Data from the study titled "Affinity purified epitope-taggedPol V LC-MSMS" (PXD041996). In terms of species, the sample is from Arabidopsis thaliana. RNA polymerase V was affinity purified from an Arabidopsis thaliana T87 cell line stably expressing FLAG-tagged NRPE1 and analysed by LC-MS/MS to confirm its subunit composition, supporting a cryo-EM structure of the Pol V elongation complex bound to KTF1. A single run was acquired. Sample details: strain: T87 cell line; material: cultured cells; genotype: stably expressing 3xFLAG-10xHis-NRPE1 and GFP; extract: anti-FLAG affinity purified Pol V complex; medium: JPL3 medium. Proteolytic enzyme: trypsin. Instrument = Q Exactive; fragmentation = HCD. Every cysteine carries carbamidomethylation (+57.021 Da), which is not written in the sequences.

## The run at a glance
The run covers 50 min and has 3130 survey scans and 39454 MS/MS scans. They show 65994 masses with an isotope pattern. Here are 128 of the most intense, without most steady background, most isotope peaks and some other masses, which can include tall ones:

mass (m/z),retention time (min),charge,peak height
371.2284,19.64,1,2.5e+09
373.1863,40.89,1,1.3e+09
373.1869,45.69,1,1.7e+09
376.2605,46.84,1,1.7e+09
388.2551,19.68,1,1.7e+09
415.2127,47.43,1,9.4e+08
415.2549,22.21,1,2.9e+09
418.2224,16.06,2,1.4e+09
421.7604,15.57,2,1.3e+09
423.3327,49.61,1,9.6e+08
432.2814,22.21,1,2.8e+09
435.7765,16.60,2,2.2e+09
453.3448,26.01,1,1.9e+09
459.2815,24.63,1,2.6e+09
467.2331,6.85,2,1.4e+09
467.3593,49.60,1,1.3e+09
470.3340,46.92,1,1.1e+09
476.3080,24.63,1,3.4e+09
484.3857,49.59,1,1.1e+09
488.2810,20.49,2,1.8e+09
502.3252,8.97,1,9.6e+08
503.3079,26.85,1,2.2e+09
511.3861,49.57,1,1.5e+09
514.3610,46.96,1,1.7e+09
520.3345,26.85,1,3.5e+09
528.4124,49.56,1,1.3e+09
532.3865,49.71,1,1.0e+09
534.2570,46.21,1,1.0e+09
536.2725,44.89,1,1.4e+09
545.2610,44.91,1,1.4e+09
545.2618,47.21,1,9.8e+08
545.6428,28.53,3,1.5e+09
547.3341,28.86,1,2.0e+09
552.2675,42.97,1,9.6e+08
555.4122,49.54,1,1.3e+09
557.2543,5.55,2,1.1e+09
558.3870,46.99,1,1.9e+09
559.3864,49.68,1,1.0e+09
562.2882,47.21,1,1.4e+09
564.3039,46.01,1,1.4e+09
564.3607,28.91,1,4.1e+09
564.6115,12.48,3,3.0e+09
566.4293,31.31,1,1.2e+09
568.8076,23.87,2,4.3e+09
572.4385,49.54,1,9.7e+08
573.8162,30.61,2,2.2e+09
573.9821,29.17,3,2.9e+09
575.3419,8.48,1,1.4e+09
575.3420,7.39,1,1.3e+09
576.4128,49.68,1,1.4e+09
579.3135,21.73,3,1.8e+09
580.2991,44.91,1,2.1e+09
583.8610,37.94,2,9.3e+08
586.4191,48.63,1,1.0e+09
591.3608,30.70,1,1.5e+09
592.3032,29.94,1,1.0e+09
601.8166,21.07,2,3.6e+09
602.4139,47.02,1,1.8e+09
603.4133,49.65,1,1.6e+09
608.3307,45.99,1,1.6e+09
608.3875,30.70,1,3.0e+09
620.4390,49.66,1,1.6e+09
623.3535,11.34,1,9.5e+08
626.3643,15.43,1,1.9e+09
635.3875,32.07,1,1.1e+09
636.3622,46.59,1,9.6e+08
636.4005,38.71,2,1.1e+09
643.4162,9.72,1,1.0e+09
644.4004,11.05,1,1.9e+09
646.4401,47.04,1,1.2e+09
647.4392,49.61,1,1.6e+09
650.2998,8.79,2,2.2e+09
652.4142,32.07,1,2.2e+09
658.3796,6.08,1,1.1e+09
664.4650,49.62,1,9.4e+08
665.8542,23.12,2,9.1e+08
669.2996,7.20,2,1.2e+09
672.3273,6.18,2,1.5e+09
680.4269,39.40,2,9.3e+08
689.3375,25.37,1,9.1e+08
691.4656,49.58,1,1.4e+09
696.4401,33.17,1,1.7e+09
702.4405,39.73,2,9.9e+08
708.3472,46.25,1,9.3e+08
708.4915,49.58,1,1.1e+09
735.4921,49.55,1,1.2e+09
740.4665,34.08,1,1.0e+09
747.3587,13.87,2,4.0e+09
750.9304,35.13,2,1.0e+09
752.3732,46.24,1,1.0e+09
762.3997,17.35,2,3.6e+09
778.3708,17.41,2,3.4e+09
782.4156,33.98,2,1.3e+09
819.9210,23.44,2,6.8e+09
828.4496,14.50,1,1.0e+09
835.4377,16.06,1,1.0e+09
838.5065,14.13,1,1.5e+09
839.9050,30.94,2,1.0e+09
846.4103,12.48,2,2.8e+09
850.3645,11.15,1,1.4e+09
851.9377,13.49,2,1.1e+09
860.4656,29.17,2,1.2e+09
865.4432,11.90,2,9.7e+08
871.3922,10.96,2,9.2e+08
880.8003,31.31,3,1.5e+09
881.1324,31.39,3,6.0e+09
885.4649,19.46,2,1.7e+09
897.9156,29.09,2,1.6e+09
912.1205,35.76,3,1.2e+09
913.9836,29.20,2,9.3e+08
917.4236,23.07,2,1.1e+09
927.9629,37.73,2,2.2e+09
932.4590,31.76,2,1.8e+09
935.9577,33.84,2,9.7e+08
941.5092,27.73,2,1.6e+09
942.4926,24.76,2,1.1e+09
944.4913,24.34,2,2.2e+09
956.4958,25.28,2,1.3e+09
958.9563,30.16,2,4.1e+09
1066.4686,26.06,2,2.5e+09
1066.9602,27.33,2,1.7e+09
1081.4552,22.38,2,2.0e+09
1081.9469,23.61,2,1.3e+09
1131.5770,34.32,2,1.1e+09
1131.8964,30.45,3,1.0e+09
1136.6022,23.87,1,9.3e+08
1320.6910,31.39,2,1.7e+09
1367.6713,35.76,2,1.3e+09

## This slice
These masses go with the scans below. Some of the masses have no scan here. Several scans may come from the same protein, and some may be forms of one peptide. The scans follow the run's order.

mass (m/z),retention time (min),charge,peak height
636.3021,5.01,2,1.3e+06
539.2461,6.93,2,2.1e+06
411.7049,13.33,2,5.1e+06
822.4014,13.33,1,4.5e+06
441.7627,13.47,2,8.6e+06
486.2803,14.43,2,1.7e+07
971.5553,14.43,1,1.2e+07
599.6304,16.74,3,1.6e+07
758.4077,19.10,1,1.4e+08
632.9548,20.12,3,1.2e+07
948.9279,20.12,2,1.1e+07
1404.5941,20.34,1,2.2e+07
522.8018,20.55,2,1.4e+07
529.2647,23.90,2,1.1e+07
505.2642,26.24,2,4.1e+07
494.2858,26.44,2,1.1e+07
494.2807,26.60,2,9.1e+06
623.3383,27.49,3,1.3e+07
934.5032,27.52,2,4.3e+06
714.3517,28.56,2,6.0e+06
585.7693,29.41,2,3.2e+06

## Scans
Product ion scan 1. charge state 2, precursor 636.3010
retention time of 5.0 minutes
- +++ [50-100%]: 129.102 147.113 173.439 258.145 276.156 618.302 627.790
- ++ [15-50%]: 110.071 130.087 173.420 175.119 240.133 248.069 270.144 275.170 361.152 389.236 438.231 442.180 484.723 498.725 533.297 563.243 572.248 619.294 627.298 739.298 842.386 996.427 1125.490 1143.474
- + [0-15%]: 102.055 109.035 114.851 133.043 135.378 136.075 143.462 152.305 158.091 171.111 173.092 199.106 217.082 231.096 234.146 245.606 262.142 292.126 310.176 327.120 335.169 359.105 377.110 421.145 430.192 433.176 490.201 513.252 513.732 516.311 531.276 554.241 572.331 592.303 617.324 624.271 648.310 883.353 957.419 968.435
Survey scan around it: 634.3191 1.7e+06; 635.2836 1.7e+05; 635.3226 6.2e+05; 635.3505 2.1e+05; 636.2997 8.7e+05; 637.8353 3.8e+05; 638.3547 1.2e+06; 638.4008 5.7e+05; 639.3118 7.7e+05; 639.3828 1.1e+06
Peptide: KGEDGHDSGLEK
Probability correct: 0.99
From: Auxin transport protein BIG (BIG, Q9SRU2)
What each peak is: {"147.113": "y1", "276.156": "y2", "389.236": "y3", "533.297": "y5", "648.310": "y6", "842.386": "y8", "957.419": "y9", "1143.474": "y11", "572.248": "y11++", "430.192": "b4", "624.271": "b6", "739.298": "b7", "883.353": "b9", "442.180": "b9++", "996.427": "b10", "498.725": "b10++", "1125.490": "b11", "563.243": "b11++", "129.102": "y1-H2O", "130.087": "y1-NH3", "258.145": "y2-H2O", "361.152": "b7-H2O++", "433.176": "b9-H2O++", "490.201": "b10-NH3++", "554.241": "b11-H2O++", "968.435": "a10", "627.298": "precursor-H2O++", "627.790": "precursor-NH3++", "171.111": "GL internal", "102.055": "imm. E", "110.071": "imm. H"}

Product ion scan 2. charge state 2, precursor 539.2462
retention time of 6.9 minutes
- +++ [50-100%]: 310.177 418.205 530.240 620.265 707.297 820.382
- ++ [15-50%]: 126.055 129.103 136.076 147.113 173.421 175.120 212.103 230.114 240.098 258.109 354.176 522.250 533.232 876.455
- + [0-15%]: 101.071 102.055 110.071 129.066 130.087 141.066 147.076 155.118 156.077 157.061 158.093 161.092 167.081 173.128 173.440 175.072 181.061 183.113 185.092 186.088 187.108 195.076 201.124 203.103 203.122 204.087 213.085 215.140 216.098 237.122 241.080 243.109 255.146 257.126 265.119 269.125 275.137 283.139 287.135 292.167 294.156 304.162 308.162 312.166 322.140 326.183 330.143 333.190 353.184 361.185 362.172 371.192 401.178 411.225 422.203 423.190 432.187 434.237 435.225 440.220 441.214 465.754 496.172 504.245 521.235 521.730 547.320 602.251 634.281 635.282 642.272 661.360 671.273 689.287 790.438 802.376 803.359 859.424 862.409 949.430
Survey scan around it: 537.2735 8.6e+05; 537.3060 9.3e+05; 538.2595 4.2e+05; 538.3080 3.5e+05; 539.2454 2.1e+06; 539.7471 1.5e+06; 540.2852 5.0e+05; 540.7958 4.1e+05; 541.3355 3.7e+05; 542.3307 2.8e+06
Peptide: QELSSDGGER
Probability correct: 0.99
From: Auxin transport protein BIG (BIG, Q9SRU2)
What each peak is: {"175.120": "y1", "304.162": "y2", "361.185": "y3", "418.205": "y4", "533.232": "y5", "620.265": "y6", "707.297": "y7", "820.382": "y8", "949.430": "y9", "258.109": "b2", "371.192": "b3", "158.093": "y1-NH3", "287.135": "y2-NH3", "401.178": "y4-NH3", "602.251": "y6-H2O", "689.287": "y7-H2O", "802.376": "y8-H2O", "803.359": "y8-NH3", "240.098": "b2-H2O", "241.080": "b2-NH3", "353.184": "b3-H2O", "440.220": "b4-H2O", "642.272": "b6-H2O", "101.071": "a1", "230.114": "a2", "530.240": "precursor-H2O++", "147.076": "SS-CO internal", "157.061": "SS-H2O internal", "173.128": "LS-CO internal", "175.072": "SS internal", "183.113": "LS-H2O internal", "201.124": "LS internal", "102.055": "imm. E"}

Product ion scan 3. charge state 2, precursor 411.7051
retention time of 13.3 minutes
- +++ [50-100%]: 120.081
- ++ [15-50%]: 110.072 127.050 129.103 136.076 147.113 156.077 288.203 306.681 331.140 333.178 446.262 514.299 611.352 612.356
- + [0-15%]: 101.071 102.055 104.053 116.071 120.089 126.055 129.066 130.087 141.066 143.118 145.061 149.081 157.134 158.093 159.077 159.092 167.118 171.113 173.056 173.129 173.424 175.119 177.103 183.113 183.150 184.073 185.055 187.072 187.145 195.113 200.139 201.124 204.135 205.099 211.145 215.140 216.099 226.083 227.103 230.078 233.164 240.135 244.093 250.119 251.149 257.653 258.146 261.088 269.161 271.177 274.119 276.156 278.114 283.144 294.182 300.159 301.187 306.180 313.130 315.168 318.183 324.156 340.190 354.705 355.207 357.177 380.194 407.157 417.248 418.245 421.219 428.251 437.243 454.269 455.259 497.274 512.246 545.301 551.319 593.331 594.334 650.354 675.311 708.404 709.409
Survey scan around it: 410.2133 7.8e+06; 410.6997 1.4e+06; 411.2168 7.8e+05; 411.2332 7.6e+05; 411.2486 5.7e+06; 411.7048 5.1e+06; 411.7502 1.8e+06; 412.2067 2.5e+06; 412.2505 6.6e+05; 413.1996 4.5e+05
Peptide: GDGFLGEK
Probability correct: 0.99
From: Auxin transport protein BIG (BIG, Q9SRU2)
What each peak is: {"147.113": "y1", "276.156": "y2", "333.178": "y3", "446.262": "y4", "593.331": "y5", "650.354": "y6", "173.056": "b2", "230.078": "b3", "129.103": "y1-H2O", "130.087": "y1-NH3", "258.146": "y2-H2O", "315.168": "y3-H2O", "428.251": "y4-H2O", "145.061": "a2", "300.159": "LGE internal", "318.183": "GFL internal", "102.055": "imm. E", "120.081": "imm. F"}

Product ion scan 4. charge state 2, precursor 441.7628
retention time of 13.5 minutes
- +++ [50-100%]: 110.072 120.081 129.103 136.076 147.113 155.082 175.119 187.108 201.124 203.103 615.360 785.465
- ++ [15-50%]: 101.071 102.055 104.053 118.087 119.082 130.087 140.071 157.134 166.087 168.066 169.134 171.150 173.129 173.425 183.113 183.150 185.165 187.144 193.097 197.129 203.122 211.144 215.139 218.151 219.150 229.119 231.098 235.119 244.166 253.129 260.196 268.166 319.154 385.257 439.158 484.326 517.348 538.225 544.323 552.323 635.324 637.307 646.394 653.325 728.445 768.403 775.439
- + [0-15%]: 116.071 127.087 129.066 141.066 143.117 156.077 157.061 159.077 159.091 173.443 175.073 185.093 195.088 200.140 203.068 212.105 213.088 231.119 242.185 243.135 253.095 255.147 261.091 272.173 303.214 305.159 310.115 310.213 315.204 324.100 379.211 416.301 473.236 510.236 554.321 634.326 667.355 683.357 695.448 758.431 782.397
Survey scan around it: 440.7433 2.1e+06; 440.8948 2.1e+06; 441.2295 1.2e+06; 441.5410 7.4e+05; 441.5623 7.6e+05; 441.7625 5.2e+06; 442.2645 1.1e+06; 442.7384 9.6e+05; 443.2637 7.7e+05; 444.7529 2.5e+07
Peptide: PGLAGAQLR
Probability correct: 0.75
Could also be: something else 0.25
From: Auxin transport protein BIG (BIG, Q9SRU2), if the peptide is right
What each peak is: {"175.119": "y1", "544.323": "y5", "615.360": "y6", "728.445": "y7", "785.465": "y8", "155.082": "b2", "268.166": "b3", "127.087": "a2", "101.071": "imm. Q"}

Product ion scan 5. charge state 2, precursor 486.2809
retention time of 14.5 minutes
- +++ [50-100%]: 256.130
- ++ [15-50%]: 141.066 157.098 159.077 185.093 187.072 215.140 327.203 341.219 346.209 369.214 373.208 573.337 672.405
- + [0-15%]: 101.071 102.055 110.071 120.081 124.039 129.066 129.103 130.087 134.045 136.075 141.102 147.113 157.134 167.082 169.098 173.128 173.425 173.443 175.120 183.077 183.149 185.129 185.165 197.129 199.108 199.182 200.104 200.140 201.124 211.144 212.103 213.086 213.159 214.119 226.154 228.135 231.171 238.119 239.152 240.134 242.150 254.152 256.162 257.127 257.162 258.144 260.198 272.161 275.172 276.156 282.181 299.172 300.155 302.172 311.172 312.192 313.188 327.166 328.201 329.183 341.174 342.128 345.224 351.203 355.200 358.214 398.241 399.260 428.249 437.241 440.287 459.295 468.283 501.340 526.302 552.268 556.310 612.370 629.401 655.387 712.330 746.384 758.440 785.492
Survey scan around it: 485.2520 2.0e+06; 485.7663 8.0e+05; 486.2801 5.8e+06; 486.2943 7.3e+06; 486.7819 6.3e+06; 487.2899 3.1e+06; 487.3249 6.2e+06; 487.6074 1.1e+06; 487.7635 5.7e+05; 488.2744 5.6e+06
Peptide: GEIVNIAQK
Probability correct: 0.99
From: Alanine aminotransferase 1, mitochondrial (ALAAT1, F4I7I0) (or a close relative)
What each peak is: {"147.113": "y1", "275.172": "y2", "346.209": "y3", "459.295": "y4", "573.337": "y5", "672.405": "y6", "785.492": "y7", "187.072": "b2", "300.155": "b3", "129.103": "y1-H2O", "130.087": "y1-NH3", "257.162": "y2-H2O", "258.144": "y2-NH3", "328.201": "y3-H2O", "329.183": "y3-NH3", "556.310": "y5-NH3", "159.077": "a2", "272.161": "a3", "299.172": "NIA internal", "313.188": "IAQ internal", "327.203": "IVN internal", "398.241": "VNIA internal", "440.287": "IVNI internal", "101.071": "imm. Q", "102.055": "imm. E"}
Further peaks fit a co-eluting peptide: DPEQGALLK, 2+, precursor 485.77. Ions: b2 213.086, y2 260.198, b3 342.128, y5 501.340, y6 629.401, y7 758.440

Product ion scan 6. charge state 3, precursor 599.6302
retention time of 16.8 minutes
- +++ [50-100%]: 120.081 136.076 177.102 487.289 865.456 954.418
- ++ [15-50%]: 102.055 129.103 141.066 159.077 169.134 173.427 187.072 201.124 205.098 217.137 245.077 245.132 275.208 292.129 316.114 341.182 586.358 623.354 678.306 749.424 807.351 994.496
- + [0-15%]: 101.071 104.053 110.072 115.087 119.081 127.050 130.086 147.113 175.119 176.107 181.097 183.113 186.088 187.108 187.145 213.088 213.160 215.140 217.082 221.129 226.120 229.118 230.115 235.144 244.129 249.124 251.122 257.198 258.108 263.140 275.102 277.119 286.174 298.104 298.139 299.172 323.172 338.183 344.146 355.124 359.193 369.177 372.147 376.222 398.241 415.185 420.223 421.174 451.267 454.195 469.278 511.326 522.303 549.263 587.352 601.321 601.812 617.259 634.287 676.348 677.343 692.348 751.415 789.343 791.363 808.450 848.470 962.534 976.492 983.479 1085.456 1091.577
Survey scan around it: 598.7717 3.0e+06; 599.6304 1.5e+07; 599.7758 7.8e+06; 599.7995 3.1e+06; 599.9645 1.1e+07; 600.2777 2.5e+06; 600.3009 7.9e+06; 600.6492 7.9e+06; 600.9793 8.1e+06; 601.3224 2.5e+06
Peptide: ADEVYQENVYVPDKK
Probability correct: 0.99
From: Alanine aminotransferase 1, mitochondrial (ALAAT1, F4I7I0) (or a close relative)
What each peak is: {"147.113": "y1", "275.208": "y2", "487.289": "y4", "586.358": "y5", "749.424": "y6", "962.534": "y8", "1091.577": "y9", "187.072": "b2", "316.114": "b3", "415.185": "b4", "129.103": "y1-H2O", "130.086": "y1-NH3", "257.198": "y2-H2O", "187.108": "y3-NH3++", "469.278": "y4-H2O", "235.144": "y4-H2O++", "601.321": "y10-H2O++", "601.812": "y10-NH3++", "298.104": "b3-H2O", "159.077": "a2", "341.182": "PDK internal", "344.146": "DEV internal", "421.174": "YQE internal", "101.071": "imm. Q", "102.055": "imm. E", "136.076": "imm. Y"}

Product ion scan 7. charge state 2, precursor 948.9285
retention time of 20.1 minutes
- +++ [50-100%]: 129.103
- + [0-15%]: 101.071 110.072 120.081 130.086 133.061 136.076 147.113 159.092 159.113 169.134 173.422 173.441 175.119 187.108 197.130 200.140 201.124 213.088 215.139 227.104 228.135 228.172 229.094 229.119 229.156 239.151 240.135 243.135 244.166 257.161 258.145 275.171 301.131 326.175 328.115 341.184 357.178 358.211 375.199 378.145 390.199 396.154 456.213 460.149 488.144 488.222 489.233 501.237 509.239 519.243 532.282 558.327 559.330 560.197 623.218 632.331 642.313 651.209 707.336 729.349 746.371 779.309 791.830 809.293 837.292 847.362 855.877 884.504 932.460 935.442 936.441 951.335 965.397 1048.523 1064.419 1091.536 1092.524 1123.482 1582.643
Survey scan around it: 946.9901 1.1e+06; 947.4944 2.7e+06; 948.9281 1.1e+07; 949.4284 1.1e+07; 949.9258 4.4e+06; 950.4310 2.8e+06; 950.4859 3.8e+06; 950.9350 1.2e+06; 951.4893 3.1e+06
Peptide: SVKPDDCYWNIEDQK
Probability correct: 0.99
From: Protein BOBBER 1 (BOB1, Q9LV09)
What each peak is: {"147.113": "y1", "275.171": "y2", "390.199": "y3", "519.243": "y4", "632.331": "y5", "746.371": "y6", "932.460": "y7", "1582.643": "y12", "791.830": "y12++", "855.877": "y13++", "187.108": "b2", "642.313": "b6", "965.397": "b8", "129.103": "y1-H2O", "130.086": "y1-NH3", "257.161": "y2-H2O", "258.145": "y2-NH3", "501.237": "y4-H2O", "729.349": "y6-NH3", "847.362": "y13-NH3++", "159.113": "a2", "328.115": "PDD internal", "341.184": "KPD internal", "357.178": "NIE internal", "456.213": "KPDD internal", "488.144": "PDDC internal", "651.209": "PDDCY internal", "837.292": "PDDCYW internal", "101.071": "imm. Q", "136.076": "imm. Y", "159.092": "imm. W"}

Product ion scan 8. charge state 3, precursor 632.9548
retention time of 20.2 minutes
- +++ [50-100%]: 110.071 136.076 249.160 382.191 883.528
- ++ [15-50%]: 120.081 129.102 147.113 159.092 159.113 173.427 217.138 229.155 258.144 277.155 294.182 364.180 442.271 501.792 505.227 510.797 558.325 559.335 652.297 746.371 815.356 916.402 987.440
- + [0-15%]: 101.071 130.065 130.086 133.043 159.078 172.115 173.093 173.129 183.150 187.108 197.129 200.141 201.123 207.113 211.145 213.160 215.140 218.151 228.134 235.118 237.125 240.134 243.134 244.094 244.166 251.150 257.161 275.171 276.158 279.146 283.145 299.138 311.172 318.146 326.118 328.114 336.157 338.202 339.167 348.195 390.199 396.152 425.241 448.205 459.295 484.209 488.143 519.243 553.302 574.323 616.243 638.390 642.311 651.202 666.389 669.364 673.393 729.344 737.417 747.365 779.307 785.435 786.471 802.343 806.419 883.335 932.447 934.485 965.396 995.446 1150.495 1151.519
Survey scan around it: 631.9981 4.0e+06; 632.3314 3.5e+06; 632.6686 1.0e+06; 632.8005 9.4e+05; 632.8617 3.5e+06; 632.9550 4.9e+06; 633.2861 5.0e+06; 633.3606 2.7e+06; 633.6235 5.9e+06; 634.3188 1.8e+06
The same neutral mass as scan 7, in a different charge state and at about the same time. Shared peaks include scan 7's b6, b8, y1, y2, y3, y4, y6 and y7.
Peptide: SVKPDDCYWNIEDQK
Probability correct: 0.99
From: Protein BOBBER 1 (BOB1, Q9LV09)
What each peak is: {"147.113": "y1", "275.171": "y2", "390.199": "y3", "519.243": "y4", "746.371": "y6", "932.447": "y7", "187.108": "b2", "642.311": "b6", "802.343": "b7", "965.396": "b8", "129.102": "y1-H2O", "130.086": "y1-NH3", "257.161": "y2-H2O", "258.144": "y2-NH3", "729.344": "y6-NH3", "159.113": "a2", "328.114": "PDD internal", "488.143": "PDDC internal", "101.071": "imm. Q", "133.043": "imm. C(cam)", "136.076": "imm. Y", "159.092": "imm. W"}
Further peaks fit a co-eluting peptide: IYATYFGGDEK, 2+, precursor 632.30. Ions: y2 276.158, b2 277.155, b3 348.195, y4 448.205, y5 505.227, y6 652.297, y7 815.356, y8 916.402, y9 987.440

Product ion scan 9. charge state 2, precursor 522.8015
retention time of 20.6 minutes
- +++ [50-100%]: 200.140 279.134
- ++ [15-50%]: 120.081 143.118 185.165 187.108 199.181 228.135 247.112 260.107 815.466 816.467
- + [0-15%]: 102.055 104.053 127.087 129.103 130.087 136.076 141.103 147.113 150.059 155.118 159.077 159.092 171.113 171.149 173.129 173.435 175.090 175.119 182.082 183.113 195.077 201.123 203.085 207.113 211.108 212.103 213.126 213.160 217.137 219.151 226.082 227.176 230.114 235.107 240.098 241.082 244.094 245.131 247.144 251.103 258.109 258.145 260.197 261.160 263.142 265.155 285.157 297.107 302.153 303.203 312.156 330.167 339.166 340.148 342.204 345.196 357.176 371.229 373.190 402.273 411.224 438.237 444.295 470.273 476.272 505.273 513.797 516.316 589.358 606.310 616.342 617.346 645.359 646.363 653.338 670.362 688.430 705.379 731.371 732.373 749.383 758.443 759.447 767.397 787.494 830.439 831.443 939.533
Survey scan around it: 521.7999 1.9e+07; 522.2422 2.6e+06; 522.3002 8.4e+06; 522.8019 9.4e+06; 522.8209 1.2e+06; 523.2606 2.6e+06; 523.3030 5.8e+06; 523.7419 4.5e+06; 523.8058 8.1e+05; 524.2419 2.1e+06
Peptide: QEVVLSELK
Probability correct: 0.90
From: Auxin transport protein BIG (BIG, Q9SRU2)
What each peak is: {"147.113": "y1", "260.197": "y2", "476.272": "y4", "589.358": "y5", "688.430": "y6", "787.494": "y7", "258.109": "b2", "357.176": "b3", "129.103": "y1-H2O", "130.087": "y1-NH3", "371.229": "y3-H2O", "240.098": "b2-H2O", "241.082": "b2-NH3", "339.166": "b3-H2O", "340.148": "b3-NH3", "438.237": "b4-H2O", "767.397": "b7-H2O", "230.114": "a2", "513.797": "precursor-H2O++", "102.055": "imm. E"}
Further peaks fit a co-eluting peptide: NLGLENVGVK, 2+, precursor 521.80. Ions: b2 228.135, b3 285.157, y3 303.203, y4 402.273, y5 516.316, y6 645.359, y7 758.443, y8 815.466

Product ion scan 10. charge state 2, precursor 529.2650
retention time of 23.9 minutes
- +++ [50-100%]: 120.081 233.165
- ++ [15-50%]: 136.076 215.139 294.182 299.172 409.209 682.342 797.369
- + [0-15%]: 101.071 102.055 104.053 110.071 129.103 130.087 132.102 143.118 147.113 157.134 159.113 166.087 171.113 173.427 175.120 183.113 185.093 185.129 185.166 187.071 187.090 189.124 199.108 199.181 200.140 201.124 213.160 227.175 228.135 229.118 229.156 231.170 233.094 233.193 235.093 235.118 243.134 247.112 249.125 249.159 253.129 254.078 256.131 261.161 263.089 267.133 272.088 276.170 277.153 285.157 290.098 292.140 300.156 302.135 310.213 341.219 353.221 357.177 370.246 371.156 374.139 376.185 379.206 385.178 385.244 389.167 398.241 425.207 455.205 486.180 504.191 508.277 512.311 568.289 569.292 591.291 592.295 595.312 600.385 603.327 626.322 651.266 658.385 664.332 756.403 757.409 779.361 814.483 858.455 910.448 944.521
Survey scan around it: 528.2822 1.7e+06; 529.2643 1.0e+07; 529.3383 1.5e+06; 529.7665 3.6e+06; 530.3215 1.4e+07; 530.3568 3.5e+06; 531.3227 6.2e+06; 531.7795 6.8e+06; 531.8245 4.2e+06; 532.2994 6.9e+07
Peptide: FLDSSVDFK
Probability correct: 0.99
From: Bifunctional dihydrocamalexate synthase/camalexin synthase (CYP71B15, Q9LW27)
What each peak is: {"147.113": "y1", "294.182": "y2", "409.209": "y3", "508.277": "y4", "595.312": "y5", "682.342": "y6", "797.369": "y7", "910.448": "y8", "261.161": "b2", "376.185": "b3", "129.103": "y1-H2O", "130.087": "y1-NH3", "276.170": "y2-H2O", "277.153": "y2-NH3", "664.332": "y6-H2O", "779.361": "y7-H2O", "233.165": "a2", "201.124": "LD-CO internal", "229.118": "LD internal", "272.088": "DSS-H2O internal", "290.098": "DSS internal", "302.135": "SVD internal", "389.167": "DSSV internal", "120.081": "imm. F"}

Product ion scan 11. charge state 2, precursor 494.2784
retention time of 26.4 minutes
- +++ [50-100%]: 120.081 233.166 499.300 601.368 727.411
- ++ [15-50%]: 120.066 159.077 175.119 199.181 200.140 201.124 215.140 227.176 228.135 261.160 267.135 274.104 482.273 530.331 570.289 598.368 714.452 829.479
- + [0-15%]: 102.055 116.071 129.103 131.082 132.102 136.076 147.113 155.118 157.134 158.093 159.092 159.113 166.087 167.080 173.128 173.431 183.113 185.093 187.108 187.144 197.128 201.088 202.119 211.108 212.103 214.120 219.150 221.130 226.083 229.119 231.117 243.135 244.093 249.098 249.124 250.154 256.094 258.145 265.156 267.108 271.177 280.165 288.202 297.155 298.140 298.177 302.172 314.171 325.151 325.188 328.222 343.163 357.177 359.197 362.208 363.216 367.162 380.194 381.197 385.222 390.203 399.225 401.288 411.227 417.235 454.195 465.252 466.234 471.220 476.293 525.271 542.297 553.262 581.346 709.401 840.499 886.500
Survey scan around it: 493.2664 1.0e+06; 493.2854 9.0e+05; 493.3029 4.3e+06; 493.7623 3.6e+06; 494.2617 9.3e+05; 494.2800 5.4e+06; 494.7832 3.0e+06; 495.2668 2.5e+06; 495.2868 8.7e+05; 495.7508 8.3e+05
Peptide: TGDIAELLR
Probability correct: 0.99
From: Auxin transport protein BIG (BIG, Q9SRU2)
What each peak is: {"175.119": "y1", "288.202": "y2", "401.288": "y3", "530.331": "y4", "601.368": "y5", "714.452": "y6", "829.479": "y7", "886.500": "y8", "159.077": "b2", "274.104": "b3", "158.093": "y1-NH3", "271.177": "y2-NH3", "256.094": "b3-H2O", "131.082": "a2", "102.055": "imm. E"}
Further peaks fit a co-eluting peptide: FLEVPNIR, 2+, precursor 494.29. Ions: b2 261.160, b3 390.203, y4 499.300, y5 598.368, y6 727.411, y7 840.499

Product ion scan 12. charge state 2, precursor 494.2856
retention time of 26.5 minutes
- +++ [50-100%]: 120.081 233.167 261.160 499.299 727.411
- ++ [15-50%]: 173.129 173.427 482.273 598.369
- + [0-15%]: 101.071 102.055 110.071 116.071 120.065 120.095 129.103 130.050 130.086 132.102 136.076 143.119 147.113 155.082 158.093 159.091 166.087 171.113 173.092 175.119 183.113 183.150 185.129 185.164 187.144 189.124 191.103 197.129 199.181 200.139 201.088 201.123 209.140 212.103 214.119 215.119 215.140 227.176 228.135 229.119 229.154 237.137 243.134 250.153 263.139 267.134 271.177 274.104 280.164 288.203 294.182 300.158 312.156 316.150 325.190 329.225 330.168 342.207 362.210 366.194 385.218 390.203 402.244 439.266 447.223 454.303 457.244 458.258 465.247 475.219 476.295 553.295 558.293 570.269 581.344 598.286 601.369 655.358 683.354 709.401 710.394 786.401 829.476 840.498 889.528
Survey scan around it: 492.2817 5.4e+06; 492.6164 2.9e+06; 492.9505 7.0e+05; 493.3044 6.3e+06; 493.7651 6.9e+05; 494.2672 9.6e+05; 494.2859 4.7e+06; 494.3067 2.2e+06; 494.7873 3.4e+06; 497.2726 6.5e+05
Peptide: FLEVPNIR
Probability correct: 0.99
From: Auxin transport protein BIG (BIG, Q9SRU2)
What each peak is: {"175.119": "y1", "288.203": "y2", "402.244": "y3", "499.299": "y4", "250.153": "y4++", "598.369": "y5", "727.411": "y6", "840.498": "y7", "261.160": "b2", "390.203": "b3", "158.093": "y1-NH3", "271.177": "y2-NH3", "385.218": "y3-NH3", "482.273": "y4-NH3", "581.344": "y5-NH3", "709.401": "y6-H2O", "233.167": "a2", "362.210": "a3", "197.129": "VP internal", "200.139": "NI-CO internal", "201.123": "EV-CO internal", "212.103": "PN internal", "215.140": "LE-CO internal", "228.135": "NI internal", "229.119": "EV internal", "243.134": "LE internal", "325.190": "PNI internal", "102.055": "imm. E", "120.081": "imm. F"}

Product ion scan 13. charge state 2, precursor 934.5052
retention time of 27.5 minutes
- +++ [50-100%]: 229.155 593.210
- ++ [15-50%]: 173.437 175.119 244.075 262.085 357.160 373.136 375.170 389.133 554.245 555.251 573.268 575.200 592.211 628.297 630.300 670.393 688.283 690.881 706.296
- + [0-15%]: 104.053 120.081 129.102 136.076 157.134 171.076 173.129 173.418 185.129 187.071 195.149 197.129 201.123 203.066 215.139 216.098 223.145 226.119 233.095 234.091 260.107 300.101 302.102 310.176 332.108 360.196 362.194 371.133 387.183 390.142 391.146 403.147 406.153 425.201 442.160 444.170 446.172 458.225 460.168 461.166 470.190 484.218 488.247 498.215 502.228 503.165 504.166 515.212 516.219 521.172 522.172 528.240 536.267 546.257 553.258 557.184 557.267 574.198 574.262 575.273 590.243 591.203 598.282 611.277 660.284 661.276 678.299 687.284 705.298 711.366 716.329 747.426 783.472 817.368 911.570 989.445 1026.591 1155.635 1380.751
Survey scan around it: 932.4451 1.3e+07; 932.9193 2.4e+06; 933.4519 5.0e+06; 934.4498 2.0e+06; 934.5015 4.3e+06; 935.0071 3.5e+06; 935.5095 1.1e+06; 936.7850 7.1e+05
Peptide: CTILPQEDKIPAIVDR
Probability correct: 0.99
From: Alanine aminotransferase 1, mitochondrial (ALAAT1, F4I7I0)
What each peak is: {"175.119": "y1", "670.393": "y6", "783.472": "y7", "911.570": "y8", "1026.591": "y9", "1155.635": "y10", "1380.751": "y12", "690.881": "y12++", "747.426": "y13++", "262.085": "b2", "375.170": "b3", "488.247": "b4", "244.075": "b2-H2O", "357.160": "b3-H2O", "234.091": "a2", "373.136": "QED internal", "470.190": "PQED internal", "598.282": "PQEDK internal", "711.366": "PQEDKI internal"}

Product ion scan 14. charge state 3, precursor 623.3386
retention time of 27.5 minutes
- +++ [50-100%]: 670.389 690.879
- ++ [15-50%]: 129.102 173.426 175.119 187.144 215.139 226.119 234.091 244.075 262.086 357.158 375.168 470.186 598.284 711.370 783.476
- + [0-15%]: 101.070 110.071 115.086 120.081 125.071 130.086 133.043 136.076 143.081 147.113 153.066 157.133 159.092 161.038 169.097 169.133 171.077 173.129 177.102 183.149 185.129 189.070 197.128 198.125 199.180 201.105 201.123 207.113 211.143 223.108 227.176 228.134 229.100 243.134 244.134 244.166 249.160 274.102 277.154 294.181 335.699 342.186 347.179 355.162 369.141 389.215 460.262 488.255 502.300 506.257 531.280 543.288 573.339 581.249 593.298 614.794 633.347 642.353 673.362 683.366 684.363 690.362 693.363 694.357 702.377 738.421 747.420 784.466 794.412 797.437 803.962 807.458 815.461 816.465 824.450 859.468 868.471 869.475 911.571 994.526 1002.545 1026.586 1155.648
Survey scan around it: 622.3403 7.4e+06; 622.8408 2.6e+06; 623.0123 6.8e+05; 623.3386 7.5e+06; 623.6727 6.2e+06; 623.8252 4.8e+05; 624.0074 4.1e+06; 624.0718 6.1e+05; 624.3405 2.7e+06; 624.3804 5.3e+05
Same neutral mass as scan 13, in a different charge state and at about the same time. Recurring here: scan 13's y1, y6, y7, y8, y9, y10, y12++ and y13++.
Peptide: CTILPQEDKIPAIVDR
Probability correct: 0.99
From: Alanine aminotransferase 1, mitochondrial (ALAAT1, F4I7I0)
What each peak is: {"175.119": "y1", "389.215": "y3", "502.300": "y4", "573.339": "y5", "670.389": "y6", "335.699": "y6++", "783.476": "y7", "911.571": "y8", "1026.586": "y9", "1155.648": "y10", "642.353": "y11++", "690.879": "y12++", "747.420": "y13++", "803.962": "y14++", "262.086": "b2", "375.168": "b3", "488.255": "b4", "633.347": "y11-H2O++", "738.421": "y13-H2O++", "244.075": "b2-H2O", "357.158": "b3-H2O", "133.043": "a1", "234.091": "a2", "347.179": "a3", "460.262": "a4", "157.133": "AI-CO internal", "169.097": "PA internal", "183.149": "LP-CO internal", "185.129": "AI internal", "187.144": "TI-CO internal", "197.128": "TI-H2O internal", "198.125": "PQ-CO internal", "199.180": "IL-CO internal", "211.143": "LP internal", "215.139": "TI internal", "226.119": "PQ internal", "227.176": "IL internal", "355.162": "PQE internal", "470.186": "PQED internal", "598.284": "PQEDK internal", "711.370": "PQEDKI internal", "101.070": "imm. Q"}

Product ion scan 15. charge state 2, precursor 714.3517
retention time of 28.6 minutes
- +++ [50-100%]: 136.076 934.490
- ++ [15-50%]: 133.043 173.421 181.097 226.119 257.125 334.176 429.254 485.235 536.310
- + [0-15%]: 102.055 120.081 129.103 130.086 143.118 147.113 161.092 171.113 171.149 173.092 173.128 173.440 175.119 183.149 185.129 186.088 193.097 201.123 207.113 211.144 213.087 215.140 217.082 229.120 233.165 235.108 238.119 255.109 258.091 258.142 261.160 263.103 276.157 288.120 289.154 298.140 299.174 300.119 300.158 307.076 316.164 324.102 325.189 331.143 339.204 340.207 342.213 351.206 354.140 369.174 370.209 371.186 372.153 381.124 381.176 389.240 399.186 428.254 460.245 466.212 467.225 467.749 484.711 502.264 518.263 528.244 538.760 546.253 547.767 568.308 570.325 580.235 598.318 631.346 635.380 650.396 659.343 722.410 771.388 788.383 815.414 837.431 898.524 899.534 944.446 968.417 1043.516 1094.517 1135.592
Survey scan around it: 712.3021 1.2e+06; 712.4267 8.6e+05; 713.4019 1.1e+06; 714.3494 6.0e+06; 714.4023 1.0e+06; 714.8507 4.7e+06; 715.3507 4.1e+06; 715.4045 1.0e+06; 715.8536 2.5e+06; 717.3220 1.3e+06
Peptide: LGYCPDSVFLEK
Probability correct: 0.99
From: Sister-chromatid cohesion protein 3 (SCC3, O82265)
What each peak is: {"147.113": "y1", "276.157": "y2", "389.240": "y3", "536.310": "y4", "635.380": "y5", "722.410": "y6", "837.431": "y7", "934.490": "y8", "467.749": "y8++", "1094.517": "y9", "547.767": "y9++", "171.113": "b2", "334.176": "b3", "129.103": "y1-H2O", "130.086": "y1-NH3", "258.142": "y2-H2O", "538.760": "y9-H2O++", "316.164": "b3-H2O", "143.118": "a2", "300.119": "PDS internal", "381.124": "GYC internal", "399.186": "PDSV internal", "546.253": "PDSVF internal", "659.343": "PDSVFL internal", "102.055": "imm. E", "120.081": "imm. F", "133.043": "imm. C(cam)", "136.076": "imm. Y"}

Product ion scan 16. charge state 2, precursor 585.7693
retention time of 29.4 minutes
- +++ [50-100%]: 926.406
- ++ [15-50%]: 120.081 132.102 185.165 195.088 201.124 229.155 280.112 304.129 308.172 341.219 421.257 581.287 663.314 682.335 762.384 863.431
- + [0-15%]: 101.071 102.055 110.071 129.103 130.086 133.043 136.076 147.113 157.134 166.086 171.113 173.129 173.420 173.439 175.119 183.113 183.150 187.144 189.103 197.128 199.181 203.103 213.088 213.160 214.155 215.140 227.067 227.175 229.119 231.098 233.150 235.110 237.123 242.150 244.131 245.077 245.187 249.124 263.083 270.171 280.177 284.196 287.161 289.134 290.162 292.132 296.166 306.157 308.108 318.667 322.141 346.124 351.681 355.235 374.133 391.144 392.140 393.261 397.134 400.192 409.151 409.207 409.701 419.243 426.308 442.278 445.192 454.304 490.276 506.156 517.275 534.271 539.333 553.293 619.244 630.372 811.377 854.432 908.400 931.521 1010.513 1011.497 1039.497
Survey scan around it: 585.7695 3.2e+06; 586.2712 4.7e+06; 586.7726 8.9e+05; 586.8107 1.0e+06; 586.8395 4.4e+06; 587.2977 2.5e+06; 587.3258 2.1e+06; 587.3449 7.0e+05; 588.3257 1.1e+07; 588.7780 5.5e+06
Peptide: CFTVEDIMR
Probability correct: 0.99
From: Auxin transport protein BIG (BIG, Q9SRU2)
What each peak is: {"175.119": "y1", "306.157": "y2", "419.243": "y3", "534.271": "y4", "663.314": "y5", "762.384": "y6", "863.431": "y7", "1010.513": "y8", "308.108": "b2", "409.151": "b3", "289.134": "y2-NH3", "391.144": "b3-H2O", "133.043": "a1", "280.112": "a2", "445.192": "TVED internal", "102.055": "imm. E", "120.081": "imm. F"}

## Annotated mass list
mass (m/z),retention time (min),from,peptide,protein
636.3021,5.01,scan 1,KGEDGHDSGLEK,BIG
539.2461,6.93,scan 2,QELSSDGGER,BIG
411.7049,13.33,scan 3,GDGFLGEK,BIG
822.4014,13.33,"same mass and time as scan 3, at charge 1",GDGFLGEK,BIG
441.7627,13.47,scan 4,PGLAGAQLR (uncertain),"BIG, if the peptide is right"
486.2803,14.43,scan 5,GEIVNIAQK,ALAAT1 (or a close relative)
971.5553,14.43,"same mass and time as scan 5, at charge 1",GEIVNIAQK,ALAAT1 (or a close relative)
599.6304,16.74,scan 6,ADEVYQENVYVPDKK,ALAAT1 (or a close relative)
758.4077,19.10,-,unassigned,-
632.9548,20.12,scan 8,SVKPDDCYWNIEDQK,BOB1
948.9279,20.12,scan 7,SVKPDDCYWNIEDQK,BOB1
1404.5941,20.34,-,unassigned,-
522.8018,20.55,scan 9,QEVVLSELK,BIG
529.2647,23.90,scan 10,FLDSSVDFK,CYP71B15
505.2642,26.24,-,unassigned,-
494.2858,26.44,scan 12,FLEVPNIR,BIG
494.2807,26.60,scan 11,TGDIAELLR,BIG
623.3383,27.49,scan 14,CTILPQEDKIPAIVDR,ALAAT1
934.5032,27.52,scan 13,CTILPQEDKIPAIVDR,ALAAT1
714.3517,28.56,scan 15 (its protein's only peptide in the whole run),LGYCPDSVFLEK,SCC3 (rests on one peptide)
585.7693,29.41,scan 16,CFTVEDIMR,BIG

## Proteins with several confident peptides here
- Scans 1, 2, 3, 9, 11, 12 and 16: 7 peptides of Auxin transport protein BIG (BIG, Q9SRU2). These scans cover residues 462-470, 1040-1048, 2366-2374, 3169-3180, 4057-4064, 4631-4638 and 4669-4678 of its 5098 residues. Scan 4 may belong here too.
- Scans 5, 6, 13 and 14: 3 peptides of Alanine aminotransferase 1, mitochondrial (ALAAT1, F4I7I0). These scans cover residues 84-92, 318-332 and 514-529 of its 543 residues. 2 of the peptides could also come from a close relative.